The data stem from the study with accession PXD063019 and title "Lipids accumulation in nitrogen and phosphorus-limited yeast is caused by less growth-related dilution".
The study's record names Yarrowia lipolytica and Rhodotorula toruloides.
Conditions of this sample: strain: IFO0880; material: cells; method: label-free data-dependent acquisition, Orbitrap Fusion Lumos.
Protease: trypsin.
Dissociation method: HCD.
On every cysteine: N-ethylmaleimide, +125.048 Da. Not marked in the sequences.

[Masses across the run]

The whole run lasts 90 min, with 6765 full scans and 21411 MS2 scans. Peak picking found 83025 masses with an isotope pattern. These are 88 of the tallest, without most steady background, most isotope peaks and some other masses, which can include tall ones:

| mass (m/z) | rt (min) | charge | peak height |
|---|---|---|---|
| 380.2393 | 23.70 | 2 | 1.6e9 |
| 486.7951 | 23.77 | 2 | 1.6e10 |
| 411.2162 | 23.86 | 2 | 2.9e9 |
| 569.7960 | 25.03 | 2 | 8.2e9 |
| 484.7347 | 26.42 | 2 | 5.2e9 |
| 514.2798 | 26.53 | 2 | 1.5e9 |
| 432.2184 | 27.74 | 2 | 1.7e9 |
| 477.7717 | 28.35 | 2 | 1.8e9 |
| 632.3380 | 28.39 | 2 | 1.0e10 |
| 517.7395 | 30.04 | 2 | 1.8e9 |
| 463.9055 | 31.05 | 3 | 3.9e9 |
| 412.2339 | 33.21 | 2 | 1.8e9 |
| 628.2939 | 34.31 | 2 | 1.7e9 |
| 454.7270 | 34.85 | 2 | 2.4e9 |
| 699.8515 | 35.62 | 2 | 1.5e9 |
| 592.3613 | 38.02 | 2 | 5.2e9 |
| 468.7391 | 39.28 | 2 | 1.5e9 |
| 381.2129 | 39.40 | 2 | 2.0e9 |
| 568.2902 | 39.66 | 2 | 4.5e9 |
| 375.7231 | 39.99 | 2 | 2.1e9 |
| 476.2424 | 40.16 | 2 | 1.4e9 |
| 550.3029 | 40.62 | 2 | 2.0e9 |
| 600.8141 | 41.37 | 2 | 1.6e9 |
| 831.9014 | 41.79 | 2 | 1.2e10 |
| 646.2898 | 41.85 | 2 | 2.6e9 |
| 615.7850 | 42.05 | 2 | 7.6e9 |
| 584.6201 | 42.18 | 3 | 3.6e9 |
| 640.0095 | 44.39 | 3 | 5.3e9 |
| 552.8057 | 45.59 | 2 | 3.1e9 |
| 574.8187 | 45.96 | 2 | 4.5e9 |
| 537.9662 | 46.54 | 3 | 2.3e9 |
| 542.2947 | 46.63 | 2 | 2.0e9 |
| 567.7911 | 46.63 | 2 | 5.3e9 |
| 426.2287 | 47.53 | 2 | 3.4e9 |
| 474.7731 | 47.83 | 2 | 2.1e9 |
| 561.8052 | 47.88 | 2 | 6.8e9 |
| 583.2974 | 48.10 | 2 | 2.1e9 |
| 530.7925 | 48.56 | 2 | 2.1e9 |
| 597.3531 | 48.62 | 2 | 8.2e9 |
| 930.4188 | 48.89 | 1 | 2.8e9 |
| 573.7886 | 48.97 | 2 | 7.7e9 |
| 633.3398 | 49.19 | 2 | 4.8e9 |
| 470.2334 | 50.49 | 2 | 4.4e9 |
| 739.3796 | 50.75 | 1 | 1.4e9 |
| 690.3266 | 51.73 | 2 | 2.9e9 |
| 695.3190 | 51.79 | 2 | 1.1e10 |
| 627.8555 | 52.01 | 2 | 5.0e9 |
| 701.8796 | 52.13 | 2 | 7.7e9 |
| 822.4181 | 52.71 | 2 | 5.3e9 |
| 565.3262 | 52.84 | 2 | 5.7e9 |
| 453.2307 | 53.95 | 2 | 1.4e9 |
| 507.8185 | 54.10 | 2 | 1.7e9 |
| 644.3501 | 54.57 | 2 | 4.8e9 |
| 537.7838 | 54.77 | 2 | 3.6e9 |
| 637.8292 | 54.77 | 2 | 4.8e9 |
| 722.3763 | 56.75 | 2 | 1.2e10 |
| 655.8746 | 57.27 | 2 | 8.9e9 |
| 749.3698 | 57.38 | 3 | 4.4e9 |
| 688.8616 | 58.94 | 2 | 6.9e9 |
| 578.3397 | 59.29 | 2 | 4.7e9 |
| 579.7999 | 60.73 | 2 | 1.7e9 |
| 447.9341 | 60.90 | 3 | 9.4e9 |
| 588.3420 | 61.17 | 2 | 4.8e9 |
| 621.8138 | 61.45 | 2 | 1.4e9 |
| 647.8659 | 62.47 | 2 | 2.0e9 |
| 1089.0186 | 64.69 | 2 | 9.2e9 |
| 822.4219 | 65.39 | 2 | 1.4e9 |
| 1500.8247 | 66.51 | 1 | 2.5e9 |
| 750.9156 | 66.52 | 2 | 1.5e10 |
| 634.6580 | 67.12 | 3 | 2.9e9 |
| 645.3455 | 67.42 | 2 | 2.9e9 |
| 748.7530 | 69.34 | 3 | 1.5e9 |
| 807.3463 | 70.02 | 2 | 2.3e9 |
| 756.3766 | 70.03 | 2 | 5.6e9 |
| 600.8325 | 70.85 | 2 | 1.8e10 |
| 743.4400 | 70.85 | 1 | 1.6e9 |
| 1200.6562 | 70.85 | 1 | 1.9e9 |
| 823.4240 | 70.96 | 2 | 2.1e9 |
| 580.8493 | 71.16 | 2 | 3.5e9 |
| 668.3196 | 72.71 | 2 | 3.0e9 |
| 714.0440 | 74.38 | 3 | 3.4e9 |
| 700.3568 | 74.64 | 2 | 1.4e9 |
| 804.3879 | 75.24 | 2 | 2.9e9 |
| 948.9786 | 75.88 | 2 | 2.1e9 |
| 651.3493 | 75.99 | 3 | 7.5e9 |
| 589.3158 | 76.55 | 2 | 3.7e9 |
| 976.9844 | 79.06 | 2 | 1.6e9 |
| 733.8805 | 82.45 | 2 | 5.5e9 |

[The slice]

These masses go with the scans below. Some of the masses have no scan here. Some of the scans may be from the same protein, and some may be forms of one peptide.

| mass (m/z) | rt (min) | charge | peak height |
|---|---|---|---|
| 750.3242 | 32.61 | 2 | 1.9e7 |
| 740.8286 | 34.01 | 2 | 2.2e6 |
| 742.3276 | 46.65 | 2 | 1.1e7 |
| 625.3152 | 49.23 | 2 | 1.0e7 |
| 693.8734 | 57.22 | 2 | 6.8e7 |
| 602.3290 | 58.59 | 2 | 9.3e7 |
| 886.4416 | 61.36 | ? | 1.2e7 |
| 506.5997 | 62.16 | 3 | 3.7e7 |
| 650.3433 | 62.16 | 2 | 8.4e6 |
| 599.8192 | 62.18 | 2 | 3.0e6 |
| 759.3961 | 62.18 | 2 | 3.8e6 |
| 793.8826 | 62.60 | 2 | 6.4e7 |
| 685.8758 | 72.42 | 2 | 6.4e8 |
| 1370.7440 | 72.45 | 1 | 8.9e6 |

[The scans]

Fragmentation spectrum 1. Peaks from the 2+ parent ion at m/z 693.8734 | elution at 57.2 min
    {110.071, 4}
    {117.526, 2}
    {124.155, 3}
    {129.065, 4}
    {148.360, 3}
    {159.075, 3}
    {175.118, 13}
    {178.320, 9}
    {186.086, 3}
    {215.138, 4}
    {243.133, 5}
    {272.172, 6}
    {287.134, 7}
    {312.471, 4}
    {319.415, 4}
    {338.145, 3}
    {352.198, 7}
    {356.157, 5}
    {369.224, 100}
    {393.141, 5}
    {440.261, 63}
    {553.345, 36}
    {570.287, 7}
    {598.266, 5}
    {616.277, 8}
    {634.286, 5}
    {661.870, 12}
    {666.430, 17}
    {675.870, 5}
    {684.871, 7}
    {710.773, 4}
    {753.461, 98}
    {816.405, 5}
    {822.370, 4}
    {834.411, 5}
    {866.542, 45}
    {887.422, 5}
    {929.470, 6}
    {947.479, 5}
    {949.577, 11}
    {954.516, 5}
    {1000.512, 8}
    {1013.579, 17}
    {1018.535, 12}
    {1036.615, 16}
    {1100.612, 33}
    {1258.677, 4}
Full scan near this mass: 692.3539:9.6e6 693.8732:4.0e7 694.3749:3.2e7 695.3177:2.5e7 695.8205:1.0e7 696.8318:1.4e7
Leading candidate: GAGTSM(ox)ISLIAPPR (very strong)
From: eRF1/Pelota-like N-terminal domain-containing protein (AAT19DRAFT_14707, A0A2T0A8L8)
Marked peaks: b_2 = 129.065 | internal-GT = 159.075 | y_1 = 175.118 | b_3 = 186.086 | y_2 = 272.172 | b_4 = 287.134 | y_3-17 = 352.198 | b_5-18 = 356.157 | y_3 = 369.224 | internal-GTSM(ox) = 393.141 | y_4 = 440.261 | y_5 = 553.345 | b_7-64 = 570.287 | b_7-18 = 616.277 | b_7 = 634.286 | parent-64^2 = 661.870 | y_6 = 666.430 | parent-18^2 = 684.871 | y_7 = 753.461 | y_8 = 866.542 | b_10-18 = 929.470 | b_10 = 947.479 | y_9-64 = 949.577 | b_11-64 = 954.516 | b_11-18 = 1000.512 | y_9 = 1013.579 | y_10-64 = 1036.615 | y_10 = 1100.612 | y_12 = 1258.677

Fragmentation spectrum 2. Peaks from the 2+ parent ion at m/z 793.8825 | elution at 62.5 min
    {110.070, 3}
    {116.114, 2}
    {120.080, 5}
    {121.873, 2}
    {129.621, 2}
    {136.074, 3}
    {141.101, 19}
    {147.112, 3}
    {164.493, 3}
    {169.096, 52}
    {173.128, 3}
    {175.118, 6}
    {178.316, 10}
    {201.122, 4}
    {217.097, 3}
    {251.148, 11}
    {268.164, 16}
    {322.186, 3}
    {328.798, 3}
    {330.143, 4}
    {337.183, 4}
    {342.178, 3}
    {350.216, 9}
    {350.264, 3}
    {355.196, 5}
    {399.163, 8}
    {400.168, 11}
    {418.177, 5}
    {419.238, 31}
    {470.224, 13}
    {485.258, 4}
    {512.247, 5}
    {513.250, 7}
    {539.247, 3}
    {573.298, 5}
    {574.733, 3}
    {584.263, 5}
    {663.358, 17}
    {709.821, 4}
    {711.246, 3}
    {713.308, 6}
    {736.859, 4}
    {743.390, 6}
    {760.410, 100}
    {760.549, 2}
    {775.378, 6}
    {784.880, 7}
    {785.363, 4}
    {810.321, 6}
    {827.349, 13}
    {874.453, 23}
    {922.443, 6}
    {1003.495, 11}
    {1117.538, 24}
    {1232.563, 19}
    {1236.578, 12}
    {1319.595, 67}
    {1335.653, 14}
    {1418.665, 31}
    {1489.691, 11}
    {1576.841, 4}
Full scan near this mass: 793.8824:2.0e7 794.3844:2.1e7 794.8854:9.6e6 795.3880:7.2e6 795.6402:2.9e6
Leading candidate: PAVSDNENPPFPFR (very strong)
From: Putative membrane protein (FGENESH: predicted gene_3.370, A0A0K3CAY7)
Marked peaks: F immonium = 120.080 | a_2 = 141.101 | b_2 = 169.096 | y_1 = 175.118 | b_3 = 268.164 | y_2 = 322.186 | b_4-18 = 337.183 | internal-PPF = 342.178 | b_4 = 355.196 | y_3 = 419.238 | b_5 = 470.224 | b_6 = 584.263 | y_5 = 663.358 | b_7 = 713.308 | y_6-17 = 743.390 | y_6 = 760.410 | parent-18^2 = 784.880 | parent-17^2 = 785.363 | b_8-17 = 810.321 | b_8 = 827.349 | y_7 = 874.453 | y_8 = 1003.495 | y_9 = 1117.538 | y_10 = 1232.563 | y_11 = 1319.595 | y_12 = 1418.665 | y_13 = 1489.691

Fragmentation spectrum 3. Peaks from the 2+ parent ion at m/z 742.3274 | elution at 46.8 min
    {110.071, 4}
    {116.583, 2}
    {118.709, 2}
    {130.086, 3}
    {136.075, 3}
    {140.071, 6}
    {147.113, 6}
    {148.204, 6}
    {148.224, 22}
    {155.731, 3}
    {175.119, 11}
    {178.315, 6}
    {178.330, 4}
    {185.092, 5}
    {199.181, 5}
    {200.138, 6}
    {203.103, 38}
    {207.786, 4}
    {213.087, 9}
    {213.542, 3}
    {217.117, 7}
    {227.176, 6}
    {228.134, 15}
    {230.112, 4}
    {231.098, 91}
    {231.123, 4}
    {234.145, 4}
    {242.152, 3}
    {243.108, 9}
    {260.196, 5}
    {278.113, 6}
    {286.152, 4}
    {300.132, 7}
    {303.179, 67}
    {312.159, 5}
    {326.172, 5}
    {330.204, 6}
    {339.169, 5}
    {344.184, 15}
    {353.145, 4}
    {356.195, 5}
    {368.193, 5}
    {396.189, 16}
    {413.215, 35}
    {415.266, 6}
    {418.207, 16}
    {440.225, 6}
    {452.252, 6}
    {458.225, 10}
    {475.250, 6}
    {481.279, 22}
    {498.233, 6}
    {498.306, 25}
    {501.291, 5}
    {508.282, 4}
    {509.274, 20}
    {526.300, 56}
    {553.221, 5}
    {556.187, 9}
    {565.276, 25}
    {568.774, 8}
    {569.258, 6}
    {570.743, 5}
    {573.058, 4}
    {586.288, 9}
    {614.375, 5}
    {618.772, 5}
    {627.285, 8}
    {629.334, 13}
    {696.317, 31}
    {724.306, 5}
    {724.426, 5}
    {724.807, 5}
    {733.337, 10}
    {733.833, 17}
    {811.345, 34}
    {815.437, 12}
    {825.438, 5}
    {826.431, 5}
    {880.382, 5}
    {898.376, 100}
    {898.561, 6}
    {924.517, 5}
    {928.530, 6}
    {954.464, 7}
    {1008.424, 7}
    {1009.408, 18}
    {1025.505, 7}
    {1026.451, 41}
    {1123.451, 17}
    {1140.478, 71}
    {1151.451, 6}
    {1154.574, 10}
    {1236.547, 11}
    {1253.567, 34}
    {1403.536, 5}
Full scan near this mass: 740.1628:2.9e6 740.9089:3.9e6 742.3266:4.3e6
Leading candidate: TELNQSDMFDQR (very strong)
From: eRF1/Pelota-like N-terminal domain-containing protein (AAT19DRAFT_14707, A0A2T0A8L8)
Marked peaks: y_1 = 175.119 | a_2 = 203.103 | b_2-18 = 213.087 | internal-LN = 228.134 | b_2 = 231.098 | internal-NQ = 243.108 | y_2-17 = 286.152 | y_2 = 303.179 | b_3-18 = 326.172 | b_3 = 344.184 | internal-LNQ = 356.195 | y_3 = 418.207 | b_4 = 458.225 | y_4 = 565.276 | b_5-17 = 569.258 | y_9^2 = 570.743 | b_5 = 586.288 | y_10-17^2 = 618.772 | y_10^2 = 627.285 | y_5 = 696.317 | y_6 = 811.345 | y_7 = 898.376 | y_8-18 = 1008.424 | y_8-17 = 1009.408 | y_9-17 = 1123.451 | y_9 = 1140.478 | y_10-17 = 1236.547 | y_10 = 1253.567

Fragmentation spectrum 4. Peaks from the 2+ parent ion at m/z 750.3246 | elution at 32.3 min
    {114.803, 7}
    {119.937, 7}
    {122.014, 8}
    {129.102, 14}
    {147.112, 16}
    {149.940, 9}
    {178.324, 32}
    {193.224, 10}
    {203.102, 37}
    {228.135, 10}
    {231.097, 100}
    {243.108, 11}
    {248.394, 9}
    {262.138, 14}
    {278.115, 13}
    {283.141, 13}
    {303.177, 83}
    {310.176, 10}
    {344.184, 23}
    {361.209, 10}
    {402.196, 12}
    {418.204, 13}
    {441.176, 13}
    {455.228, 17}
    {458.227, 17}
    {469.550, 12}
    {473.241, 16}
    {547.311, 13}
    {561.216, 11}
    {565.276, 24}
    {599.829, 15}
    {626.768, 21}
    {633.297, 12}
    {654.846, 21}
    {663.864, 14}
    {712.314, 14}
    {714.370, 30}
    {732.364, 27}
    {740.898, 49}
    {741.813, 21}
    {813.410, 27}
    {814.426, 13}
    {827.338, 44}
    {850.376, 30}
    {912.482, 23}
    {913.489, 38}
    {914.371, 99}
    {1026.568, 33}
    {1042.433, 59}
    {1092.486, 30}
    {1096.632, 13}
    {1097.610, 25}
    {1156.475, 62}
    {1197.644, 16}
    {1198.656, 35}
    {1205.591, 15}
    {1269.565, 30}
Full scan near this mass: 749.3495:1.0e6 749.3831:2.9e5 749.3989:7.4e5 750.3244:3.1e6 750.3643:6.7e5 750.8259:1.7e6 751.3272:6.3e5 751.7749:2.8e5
Relative to scan 3, the neutral mass is about 15.99 Da heavier. Recurring here: that scan's b_2, b_3, b_4, y_2, y_3 and y_4. Moved by the same mass: scan 3's y_5 to 712.314, y_6 to 827.338, y_7 to 914.371, y_9 to 1156.475, y_10 to 1269.565.
Leading candidate: TELNQSDM(ox)FDQR (very strong)
From: eRF1/Pelota-like N-terminal domain-containing protein (AAT19DRAFT_14707, A0A2T0A8L8)
Marked peaks: a_2 = 203.102 | internal-LN = 228.135 | b_2 = 231.097 | internal-NQ = 243.108 | y_2 = 303.177 | b_3 = 344.184 | y_3 = 418.204 | b_4 = 458.227 | y_4 = 565.276 | y_10-17^2 = 626.768 | y_5 = 712.314 | parent-17^2 = 741.813 | y_6 = 827.338 | y_7-64 = 850.376 | y_7 = 914.371 | y_8 = 1042.433 | y_9 = 1156.475 | y_10 = 1269.565

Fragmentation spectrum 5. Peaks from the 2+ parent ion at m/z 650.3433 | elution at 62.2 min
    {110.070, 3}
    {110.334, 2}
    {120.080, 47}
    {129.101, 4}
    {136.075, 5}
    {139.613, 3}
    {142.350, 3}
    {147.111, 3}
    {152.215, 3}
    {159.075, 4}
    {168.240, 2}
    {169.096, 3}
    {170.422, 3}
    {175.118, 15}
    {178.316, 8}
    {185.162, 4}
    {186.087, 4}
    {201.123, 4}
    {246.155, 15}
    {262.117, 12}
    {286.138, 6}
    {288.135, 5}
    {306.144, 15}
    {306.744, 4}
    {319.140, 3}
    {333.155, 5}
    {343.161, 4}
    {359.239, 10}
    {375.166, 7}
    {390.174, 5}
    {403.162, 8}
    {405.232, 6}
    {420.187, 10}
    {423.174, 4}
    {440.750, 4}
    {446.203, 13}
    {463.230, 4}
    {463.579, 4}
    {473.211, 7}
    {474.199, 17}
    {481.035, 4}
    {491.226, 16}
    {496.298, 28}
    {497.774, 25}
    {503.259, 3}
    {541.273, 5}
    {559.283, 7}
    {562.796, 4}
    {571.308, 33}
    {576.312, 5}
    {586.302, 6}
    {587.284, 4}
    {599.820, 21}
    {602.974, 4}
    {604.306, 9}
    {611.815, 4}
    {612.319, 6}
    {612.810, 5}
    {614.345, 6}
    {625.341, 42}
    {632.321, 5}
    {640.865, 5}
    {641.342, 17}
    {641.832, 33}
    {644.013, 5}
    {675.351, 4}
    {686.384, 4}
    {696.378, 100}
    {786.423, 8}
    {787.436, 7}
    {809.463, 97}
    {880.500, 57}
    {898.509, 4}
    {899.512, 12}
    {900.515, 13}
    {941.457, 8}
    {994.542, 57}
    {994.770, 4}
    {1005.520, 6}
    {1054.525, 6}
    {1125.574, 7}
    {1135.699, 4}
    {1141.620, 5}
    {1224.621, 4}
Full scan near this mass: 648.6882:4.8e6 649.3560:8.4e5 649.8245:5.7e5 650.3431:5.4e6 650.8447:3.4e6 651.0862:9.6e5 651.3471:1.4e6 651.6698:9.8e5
Leading candidate: TGFNALAEHIAR (very strong)
From: Proteophosphoglycan ppg4 (FGENESH: predicted gene_1.740, A0A0K3C5E0)
Marked peaks: H immonium = 110.070 | F immonium = 120.080 | b_2 = 159.075 | y_1 = 175.118 | internal-NA = 186.087 | y_2 = 246.155 | internal-FN = 262.117 | b_3-18 = 288.135 | b_3 = 306.144 | internal-GFN = 319.140 | internal-FNA = 333.155 | y_3 = 359.239 | internal-GFNA = 390.174 | b_4-17 = 403.162 | y_7^2 = 405.232 | b_4 = 420.187 | y_8^2 = 440.750 | a_5 = 463.230 | b_5-18 = 473.211 | b_5-17 = 474.199 | b_5 = 491.226 | y_4 = 496.298 | y_9^2 = 497.774 | y_10-17^2 = 562.796 | y_10^2 = 571.308 | a_6 = 576.312 | b_6-18 = 586.302 | b_6-17 = 587.284 | y_11^2 = 599.820 | b_6 = 604.306 | y_5 = 625.341 | parent-18^2 = 641.342 | parent-17^2 = 641.832 | b_7 = 675.351 | y_6 = 696.378 | y_7 = 809.463 | y_8 = 880.500 | b_9 = 941.457 | y_9 = 994.542 | b_10 = 1054.525 | b_11 = 1125.574 | y_10 = 1141.620

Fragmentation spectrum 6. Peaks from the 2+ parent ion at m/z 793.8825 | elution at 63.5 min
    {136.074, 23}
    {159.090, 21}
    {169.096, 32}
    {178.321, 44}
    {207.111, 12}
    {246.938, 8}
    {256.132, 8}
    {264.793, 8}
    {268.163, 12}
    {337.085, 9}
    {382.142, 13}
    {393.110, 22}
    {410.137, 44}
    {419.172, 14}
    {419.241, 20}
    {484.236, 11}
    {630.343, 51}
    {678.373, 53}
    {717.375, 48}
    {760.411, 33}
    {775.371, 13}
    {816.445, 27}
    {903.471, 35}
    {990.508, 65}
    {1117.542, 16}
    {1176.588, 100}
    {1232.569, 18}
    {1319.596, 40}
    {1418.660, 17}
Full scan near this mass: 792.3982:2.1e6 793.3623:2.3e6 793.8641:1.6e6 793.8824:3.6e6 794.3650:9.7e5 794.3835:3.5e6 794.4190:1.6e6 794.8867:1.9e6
The same precursor as scan 2. Shared peaks include scan 2's b_2, b_3, y_3, y_6, y_9, y_10, y_11 and y_12.
Leading candidate: PAVSDNENPPFPFR (strong)
From: Putative membrane protein (FGENESH: predicted gene_3.370, A0A0K3CAY7)
Marked peaks: b_2 = 169.096 | b_3 = 268.163 | y_3 = 419.241 | y_6 = 760.411 | y_9 = 1117.542 | y_10 = 1232.569 | y_11 = 1319.596 | y_12 = 1418.660

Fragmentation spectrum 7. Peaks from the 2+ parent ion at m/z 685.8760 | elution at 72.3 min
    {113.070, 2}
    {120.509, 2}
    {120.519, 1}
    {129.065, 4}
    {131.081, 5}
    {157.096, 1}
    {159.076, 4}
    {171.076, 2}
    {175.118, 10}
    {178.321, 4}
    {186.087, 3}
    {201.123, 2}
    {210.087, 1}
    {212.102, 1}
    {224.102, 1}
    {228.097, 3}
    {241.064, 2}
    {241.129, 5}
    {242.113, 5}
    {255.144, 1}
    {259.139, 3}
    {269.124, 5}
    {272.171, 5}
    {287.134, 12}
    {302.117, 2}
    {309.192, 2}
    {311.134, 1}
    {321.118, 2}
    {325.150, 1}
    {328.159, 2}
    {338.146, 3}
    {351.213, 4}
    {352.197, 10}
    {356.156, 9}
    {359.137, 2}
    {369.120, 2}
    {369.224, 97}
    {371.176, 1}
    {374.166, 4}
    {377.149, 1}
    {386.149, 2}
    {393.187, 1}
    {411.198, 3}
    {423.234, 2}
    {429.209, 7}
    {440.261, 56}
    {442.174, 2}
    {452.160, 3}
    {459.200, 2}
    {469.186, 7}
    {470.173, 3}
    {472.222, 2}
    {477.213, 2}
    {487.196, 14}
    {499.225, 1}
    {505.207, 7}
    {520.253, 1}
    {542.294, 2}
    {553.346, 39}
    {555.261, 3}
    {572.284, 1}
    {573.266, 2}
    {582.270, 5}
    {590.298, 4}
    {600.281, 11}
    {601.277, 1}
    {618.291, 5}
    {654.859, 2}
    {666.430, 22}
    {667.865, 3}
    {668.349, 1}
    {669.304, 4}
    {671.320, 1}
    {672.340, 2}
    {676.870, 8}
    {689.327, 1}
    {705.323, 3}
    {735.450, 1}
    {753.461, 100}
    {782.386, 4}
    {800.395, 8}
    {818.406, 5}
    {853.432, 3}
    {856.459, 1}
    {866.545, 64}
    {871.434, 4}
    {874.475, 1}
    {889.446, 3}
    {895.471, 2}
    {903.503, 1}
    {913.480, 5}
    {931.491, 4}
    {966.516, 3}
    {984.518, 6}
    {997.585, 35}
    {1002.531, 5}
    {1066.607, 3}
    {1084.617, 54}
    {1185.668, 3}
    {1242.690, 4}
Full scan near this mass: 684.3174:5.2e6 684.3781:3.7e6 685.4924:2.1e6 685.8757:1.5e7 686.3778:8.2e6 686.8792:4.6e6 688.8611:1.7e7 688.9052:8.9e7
Against scan 1, the neutral mass is about 15.99 Da lighter. Recurring here: scan 1's y_1, y_2, y_3, y_4, y_5, y_6, y_7 and y_8. Shifted by that mass: that scan's b_7 to 618.291, b_10 to 931.491, y_9 to 997.585, y_10 to 1084.617, y_12 to 1242.690.
Leading candidate: GAGTSMISLIAPPR (very strong)
From: eRF1/Pelota-like N-terminal domain-containing protein (AAT19DRAFT_14707, A0A2T0A8L8)
Marked peaks: b_2 = 129.065 | internal-GT-28 = 131.081 | internal-GT = 159.076 | y_1 = 175.118 | b_3 = 186.087 | internal-IS = 201.123 | y_2-17 = 255.144 | a_4 = 259.139 | b_4-18 = 269.124 | y_2 = 272.171 | b_4 = 287.134 | y_3-18 = 351.213 | y_3-17 = 352.197 | b_5-18 = 356.156 | y_3 = 369.224 | b_5 = 374.166 | internal-GTSM = 377.149 | y_4-17 = 423.234 | y_4 = 440.261 | a_6 = 477.213 | b_6-18 = 487.196 | b_6 = 505.207 | y_5 = 553.346 | a_7 = 590.298 | b_7-18 = 600.281 | b_7 = 618.291 | y_6 = 666.430 | parent-18^2 = 676.870 | b_8 = 705.323 | y_7-18 = 735.450 | y_7 = 753.461 | b_9-18 = 800.395 | b_9 = 818.406 | y_8 = 866.545 | b_10-18 = 913.480 | b_10 = 931.491 | b_11-18 = 984.518 | y_9 = 997.585 | b_11 = 1002.531 | y_10-18 = 1066.607 | y_10 = 1084.617 | y_11 = 1185.668 | y_12 = 1242.690

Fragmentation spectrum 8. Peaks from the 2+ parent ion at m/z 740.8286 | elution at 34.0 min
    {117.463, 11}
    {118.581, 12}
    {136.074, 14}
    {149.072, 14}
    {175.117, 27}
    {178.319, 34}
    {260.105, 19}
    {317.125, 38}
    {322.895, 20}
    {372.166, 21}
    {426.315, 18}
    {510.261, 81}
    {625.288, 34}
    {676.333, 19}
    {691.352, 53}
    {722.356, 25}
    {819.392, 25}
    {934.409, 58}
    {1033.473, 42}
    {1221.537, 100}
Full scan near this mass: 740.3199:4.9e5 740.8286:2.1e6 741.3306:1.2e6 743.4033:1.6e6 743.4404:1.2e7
Leading candidate: none found

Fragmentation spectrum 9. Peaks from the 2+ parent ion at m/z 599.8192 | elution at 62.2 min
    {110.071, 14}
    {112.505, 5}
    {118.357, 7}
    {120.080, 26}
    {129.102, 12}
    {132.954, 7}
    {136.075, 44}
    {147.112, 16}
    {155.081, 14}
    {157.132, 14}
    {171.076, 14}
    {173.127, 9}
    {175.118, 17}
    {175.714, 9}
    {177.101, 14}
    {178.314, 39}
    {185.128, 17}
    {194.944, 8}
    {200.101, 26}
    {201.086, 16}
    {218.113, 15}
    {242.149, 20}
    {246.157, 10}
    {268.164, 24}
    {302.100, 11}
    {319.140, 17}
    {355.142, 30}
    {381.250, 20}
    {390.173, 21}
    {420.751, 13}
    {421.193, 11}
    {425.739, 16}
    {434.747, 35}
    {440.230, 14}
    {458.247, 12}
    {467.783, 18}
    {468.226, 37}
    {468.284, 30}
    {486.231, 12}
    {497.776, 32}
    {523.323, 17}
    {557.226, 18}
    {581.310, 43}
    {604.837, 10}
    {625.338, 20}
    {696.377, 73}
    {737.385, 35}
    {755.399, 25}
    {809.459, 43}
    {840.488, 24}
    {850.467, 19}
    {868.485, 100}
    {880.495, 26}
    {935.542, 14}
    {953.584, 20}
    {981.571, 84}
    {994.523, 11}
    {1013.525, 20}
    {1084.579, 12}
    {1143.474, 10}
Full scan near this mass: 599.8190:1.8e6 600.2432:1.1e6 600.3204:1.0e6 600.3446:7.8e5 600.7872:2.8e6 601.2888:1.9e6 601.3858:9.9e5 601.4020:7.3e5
Compared with scan 5, this peptide measures about 101.05 Da lighter. The two peak together, so the shorter may have broken off the longer in the ion source. Recurring here: scan 5's y_1, y_2, y_5, y_6, y_7, y_8 and y_9^2. Shifted by that mass: that scan's b_4 to 319.140 (b_3 here), b_5 to 390.173 (b_4 here).
Leading candidate: GFNALAEHIAR (very strong)
From: Proteophosphoglycan ppg4 (FGENESH: predicted gene_1.740, A0A0K3C5E0)
Marked peaks: H immonium = 110.071 | F immonium = 120.080 | y_1 = 175.118 | a_2 = 177.101 | y_2 = 246.157 | b_3 = 319.140 | b_4 = 390.173 | b_5-17 = 486.231 | y_9^2 = 497.776 | y_5 = 625.338 | y_6 = 696.377 | y_7 = 809.459 | y_8 = 880.495

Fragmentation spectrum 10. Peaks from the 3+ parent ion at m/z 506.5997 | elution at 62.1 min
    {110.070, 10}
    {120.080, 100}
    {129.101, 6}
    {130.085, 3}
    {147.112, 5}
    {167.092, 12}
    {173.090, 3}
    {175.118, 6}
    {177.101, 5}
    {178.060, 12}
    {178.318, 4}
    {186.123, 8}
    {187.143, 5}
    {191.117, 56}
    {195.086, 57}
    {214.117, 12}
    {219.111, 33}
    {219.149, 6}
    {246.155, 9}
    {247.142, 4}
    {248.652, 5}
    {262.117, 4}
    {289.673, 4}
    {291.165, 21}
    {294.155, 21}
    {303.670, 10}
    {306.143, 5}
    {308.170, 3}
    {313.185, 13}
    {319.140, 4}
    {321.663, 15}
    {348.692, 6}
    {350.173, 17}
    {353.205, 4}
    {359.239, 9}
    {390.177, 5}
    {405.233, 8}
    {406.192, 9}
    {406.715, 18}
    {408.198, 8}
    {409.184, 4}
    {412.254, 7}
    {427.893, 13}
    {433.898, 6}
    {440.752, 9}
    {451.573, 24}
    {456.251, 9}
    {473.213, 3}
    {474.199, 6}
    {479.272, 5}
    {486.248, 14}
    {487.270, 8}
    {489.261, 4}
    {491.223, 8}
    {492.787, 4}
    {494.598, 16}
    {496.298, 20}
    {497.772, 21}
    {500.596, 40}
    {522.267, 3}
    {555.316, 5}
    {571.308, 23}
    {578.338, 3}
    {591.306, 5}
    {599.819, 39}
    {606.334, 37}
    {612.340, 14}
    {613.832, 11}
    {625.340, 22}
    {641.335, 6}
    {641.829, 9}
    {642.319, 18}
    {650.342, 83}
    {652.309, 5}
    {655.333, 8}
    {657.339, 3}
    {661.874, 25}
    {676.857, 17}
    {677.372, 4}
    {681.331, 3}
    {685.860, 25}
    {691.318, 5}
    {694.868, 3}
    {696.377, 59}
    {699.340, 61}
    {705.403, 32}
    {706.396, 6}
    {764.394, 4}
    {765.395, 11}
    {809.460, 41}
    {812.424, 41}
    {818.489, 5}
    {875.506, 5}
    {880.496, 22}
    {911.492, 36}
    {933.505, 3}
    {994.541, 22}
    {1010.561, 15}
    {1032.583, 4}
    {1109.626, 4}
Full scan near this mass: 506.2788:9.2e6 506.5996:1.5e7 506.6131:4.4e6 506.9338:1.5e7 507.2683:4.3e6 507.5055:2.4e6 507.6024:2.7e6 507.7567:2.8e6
Against scan 5, this peptide measures about 218.11 Da heavier. The two peak together, so the shorter may have broken off the longer in the ion source. The peaks in common include that scan's y_7, y_7^2, y_8, y_8^2, y_9, y_9^2, y_10^2 and y_11^2.
Leading candidate: FATGFNALAEHIAR (very strong)
From: Proteophosphoglycan ppg4 (FGENESH: predicted gene_1.740, A0A0K3C5E0)
Marked peaks: H immonium = 110.070 | F immonium = 120.080 | internal-AT = 173.090 | y_1 = 175.118 | a_2 = 191.117 | b_2 = 219.111 | y_2 = 246.155 | y_4^2 = 248.652 | internal-FN = 262.117 | internal-TGF = 306.143 | internal-GFN = 319.140 | y_6^2 = 348.692 | y_3 = 359.239 | internal-GFNA = 390.177 | y_7^2 = 405.233 | y_12^3 = 433.898 | y_8^2 = 440.752 | y_4-17 = 479.272 | y_9-17^2 = 489.261 | y_4 = 496.298 | y_9^2 = 497.772 | parent-18^3 = 500.596 | y_10^2 = 571.308 | y_11-17^2 = 591.306 | y_11^2 = 599.819 | y_5 = 625.340 | y_12-18^2 = 641.335 | y_12-17^2 = 641.829 | y_12^2 = 650.342 | y_13-18^2 = 676.857 | y_13^2 = 685.860 | b_7-18 = 691.318 | y_6 = 696.377 | y_7 = 809.460 | y_8 = 880.496 | y_9 = 994.541
Probably co-isolated: GHVNVVVIGHVDSGK (3+), giving y_1 = 147.112 | b_2 = 195.086 | y_3 = 291.165 | b_3 = 294.155 | y_4 = 406.192 | b_4 = 408.198 | b_6 = 606.334 | y_6 = 642.319 | y_7 = 699.340 | b_7 = 705.403 | y_8 = 812.424 | b_8 = 818.489 | b_9 = 875.506 | y_9 = 911.492 | y_10 = 1010.561 | y_11 = 1109.626

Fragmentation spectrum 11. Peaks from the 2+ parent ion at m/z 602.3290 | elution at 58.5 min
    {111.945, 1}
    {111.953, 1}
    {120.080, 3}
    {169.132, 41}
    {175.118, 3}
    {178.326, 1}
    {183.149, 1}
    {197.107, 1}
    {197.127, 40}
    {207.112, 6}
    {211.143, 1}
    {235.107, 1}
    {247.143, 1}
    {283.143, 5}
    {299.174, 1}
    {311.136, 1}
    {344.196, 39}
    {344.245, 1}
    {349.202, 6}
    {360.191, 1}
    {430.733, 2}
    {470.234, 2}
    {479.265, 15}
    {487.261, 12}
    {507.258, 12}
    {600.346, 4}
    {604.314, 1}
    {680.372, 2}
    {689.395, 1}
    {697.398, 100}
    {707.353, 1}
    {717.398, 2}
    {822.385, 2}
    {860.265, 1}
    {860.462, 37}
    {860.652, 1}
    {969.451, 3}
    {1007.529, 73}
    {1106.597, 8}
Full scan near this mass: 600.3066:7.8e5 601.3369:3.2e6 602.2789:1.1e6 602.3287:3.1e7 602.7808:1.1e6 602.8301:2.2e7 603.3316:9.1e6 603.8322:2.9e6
Leading candidate: PVFYPLPSQR (very strong)
From: Putative membrane protein (FGENESH: predicted gene_3.370, A0A0K3CAY7)
Marked peaks: F immonium = 120.080 | a_2 = 169.132 | y_1 = 175.118 | internal-PL-28 = 183.149 | b_2 = 197.127 | internal-PL = 211.143 | internal-VF = 247.143 | internal-FY-28 = 283.143 | internal-FY = 311.136 | b_3 = 344.196 | y_6^2 = 349.202 | y_7^2 = 430.733 | y_4-17 = 470.234 | a_4 = 479.265 | y_4 = 487.261 | b_4 = 507.258 | y_5 = 600.346 | b_5 = 604.314 | y_6-17 = 680.372 | a_6 = 689.395 | y_6 = 697.398 | b_6 = 717.398 | y_7 = 860.462 | y_8 = 1007.529 | y_9 = 1106.597

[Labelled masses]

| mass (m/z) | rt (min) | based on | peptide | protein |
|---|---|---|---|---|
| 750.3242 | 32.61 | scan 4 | TELNQSDM(ox)FDQR | eRF1/Pelota-like N-terminal domain-containing protein (A0A2T0A8L8) |
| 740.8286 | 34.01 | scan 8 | no label | - |
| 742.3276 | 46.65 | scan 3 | TELNQSDMFDQR | eRF1/Pelota-like N-terminal domain-containing protein (A0A2T0A8L8) |
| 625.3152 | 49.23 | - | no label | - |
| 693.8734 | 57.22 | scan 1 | GAGTSM(ox)ISLIAPPR | eRF1/Pelota-like N-terminal domain-containing protein (A0A2T0A8L8) |
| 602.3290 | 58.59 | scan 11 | PVFYPLPSQR | Putative membrane protein (A0A0K3CAY7) |
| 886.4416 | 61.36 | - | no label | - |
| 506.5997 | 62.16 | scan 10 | FATGFNALAEHIAR | Proteophosphoglycan ppg4 (A0A0K3C5E0) |
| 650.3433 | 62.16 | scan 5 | TGFNALAEHIAR | Proteophosphoglycan ppg4 (A0A0K3C5E0) |
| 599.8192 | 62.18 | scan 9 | GFNALAEHIAR | Proteophosphoglycan ppg4 (A0A0K3C5E0) |
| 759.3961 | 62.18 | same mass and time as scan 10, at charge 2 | FATGFNALAEHIAR | Proteophosphoglycan ppg4 (A0A0K3C5E0) |
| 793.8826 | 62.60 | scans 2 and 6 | PAVSDNENPPFPFR | Putative membrane protein (A0A0K3CAY7) |
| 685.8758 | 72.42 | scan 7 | GAGTSMISLIAPPR | eRF1/Pelota-like N-terminal domain-containing protein (A0A2T0A8L8) |
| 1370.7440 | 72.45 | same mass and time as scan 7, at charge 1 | GAGTSMISLIAPPR | eRF1/Pelota-like N-terminal domain-containing protein (A0A2T0A8L8) |

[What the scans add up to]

- Scans 1, 3, 4 and 7: 2 peptides of eRF1/Pelota-like N-terminal domain-containing protein (AAT19DRAFT_14707, A0A2T0A8L8). These scans cover residues 27-40 and 232-243 of its 458 residues.
- Scans 2, 6 and 11: 2 peptides of Putative membrane protein (FGENESH: predicted gene_3.370, A0A0K3CAY7). These scans cover residues 110-119 and 145-158 of its 186 residues.
- Scans 5, 9 and 10: 3 peptides of Proteophosphoglycan ppg4 (FGENESH: predicted gene_1.740, A0A0K3C5E0). These scans cover residues 427-440 of its 821 residues.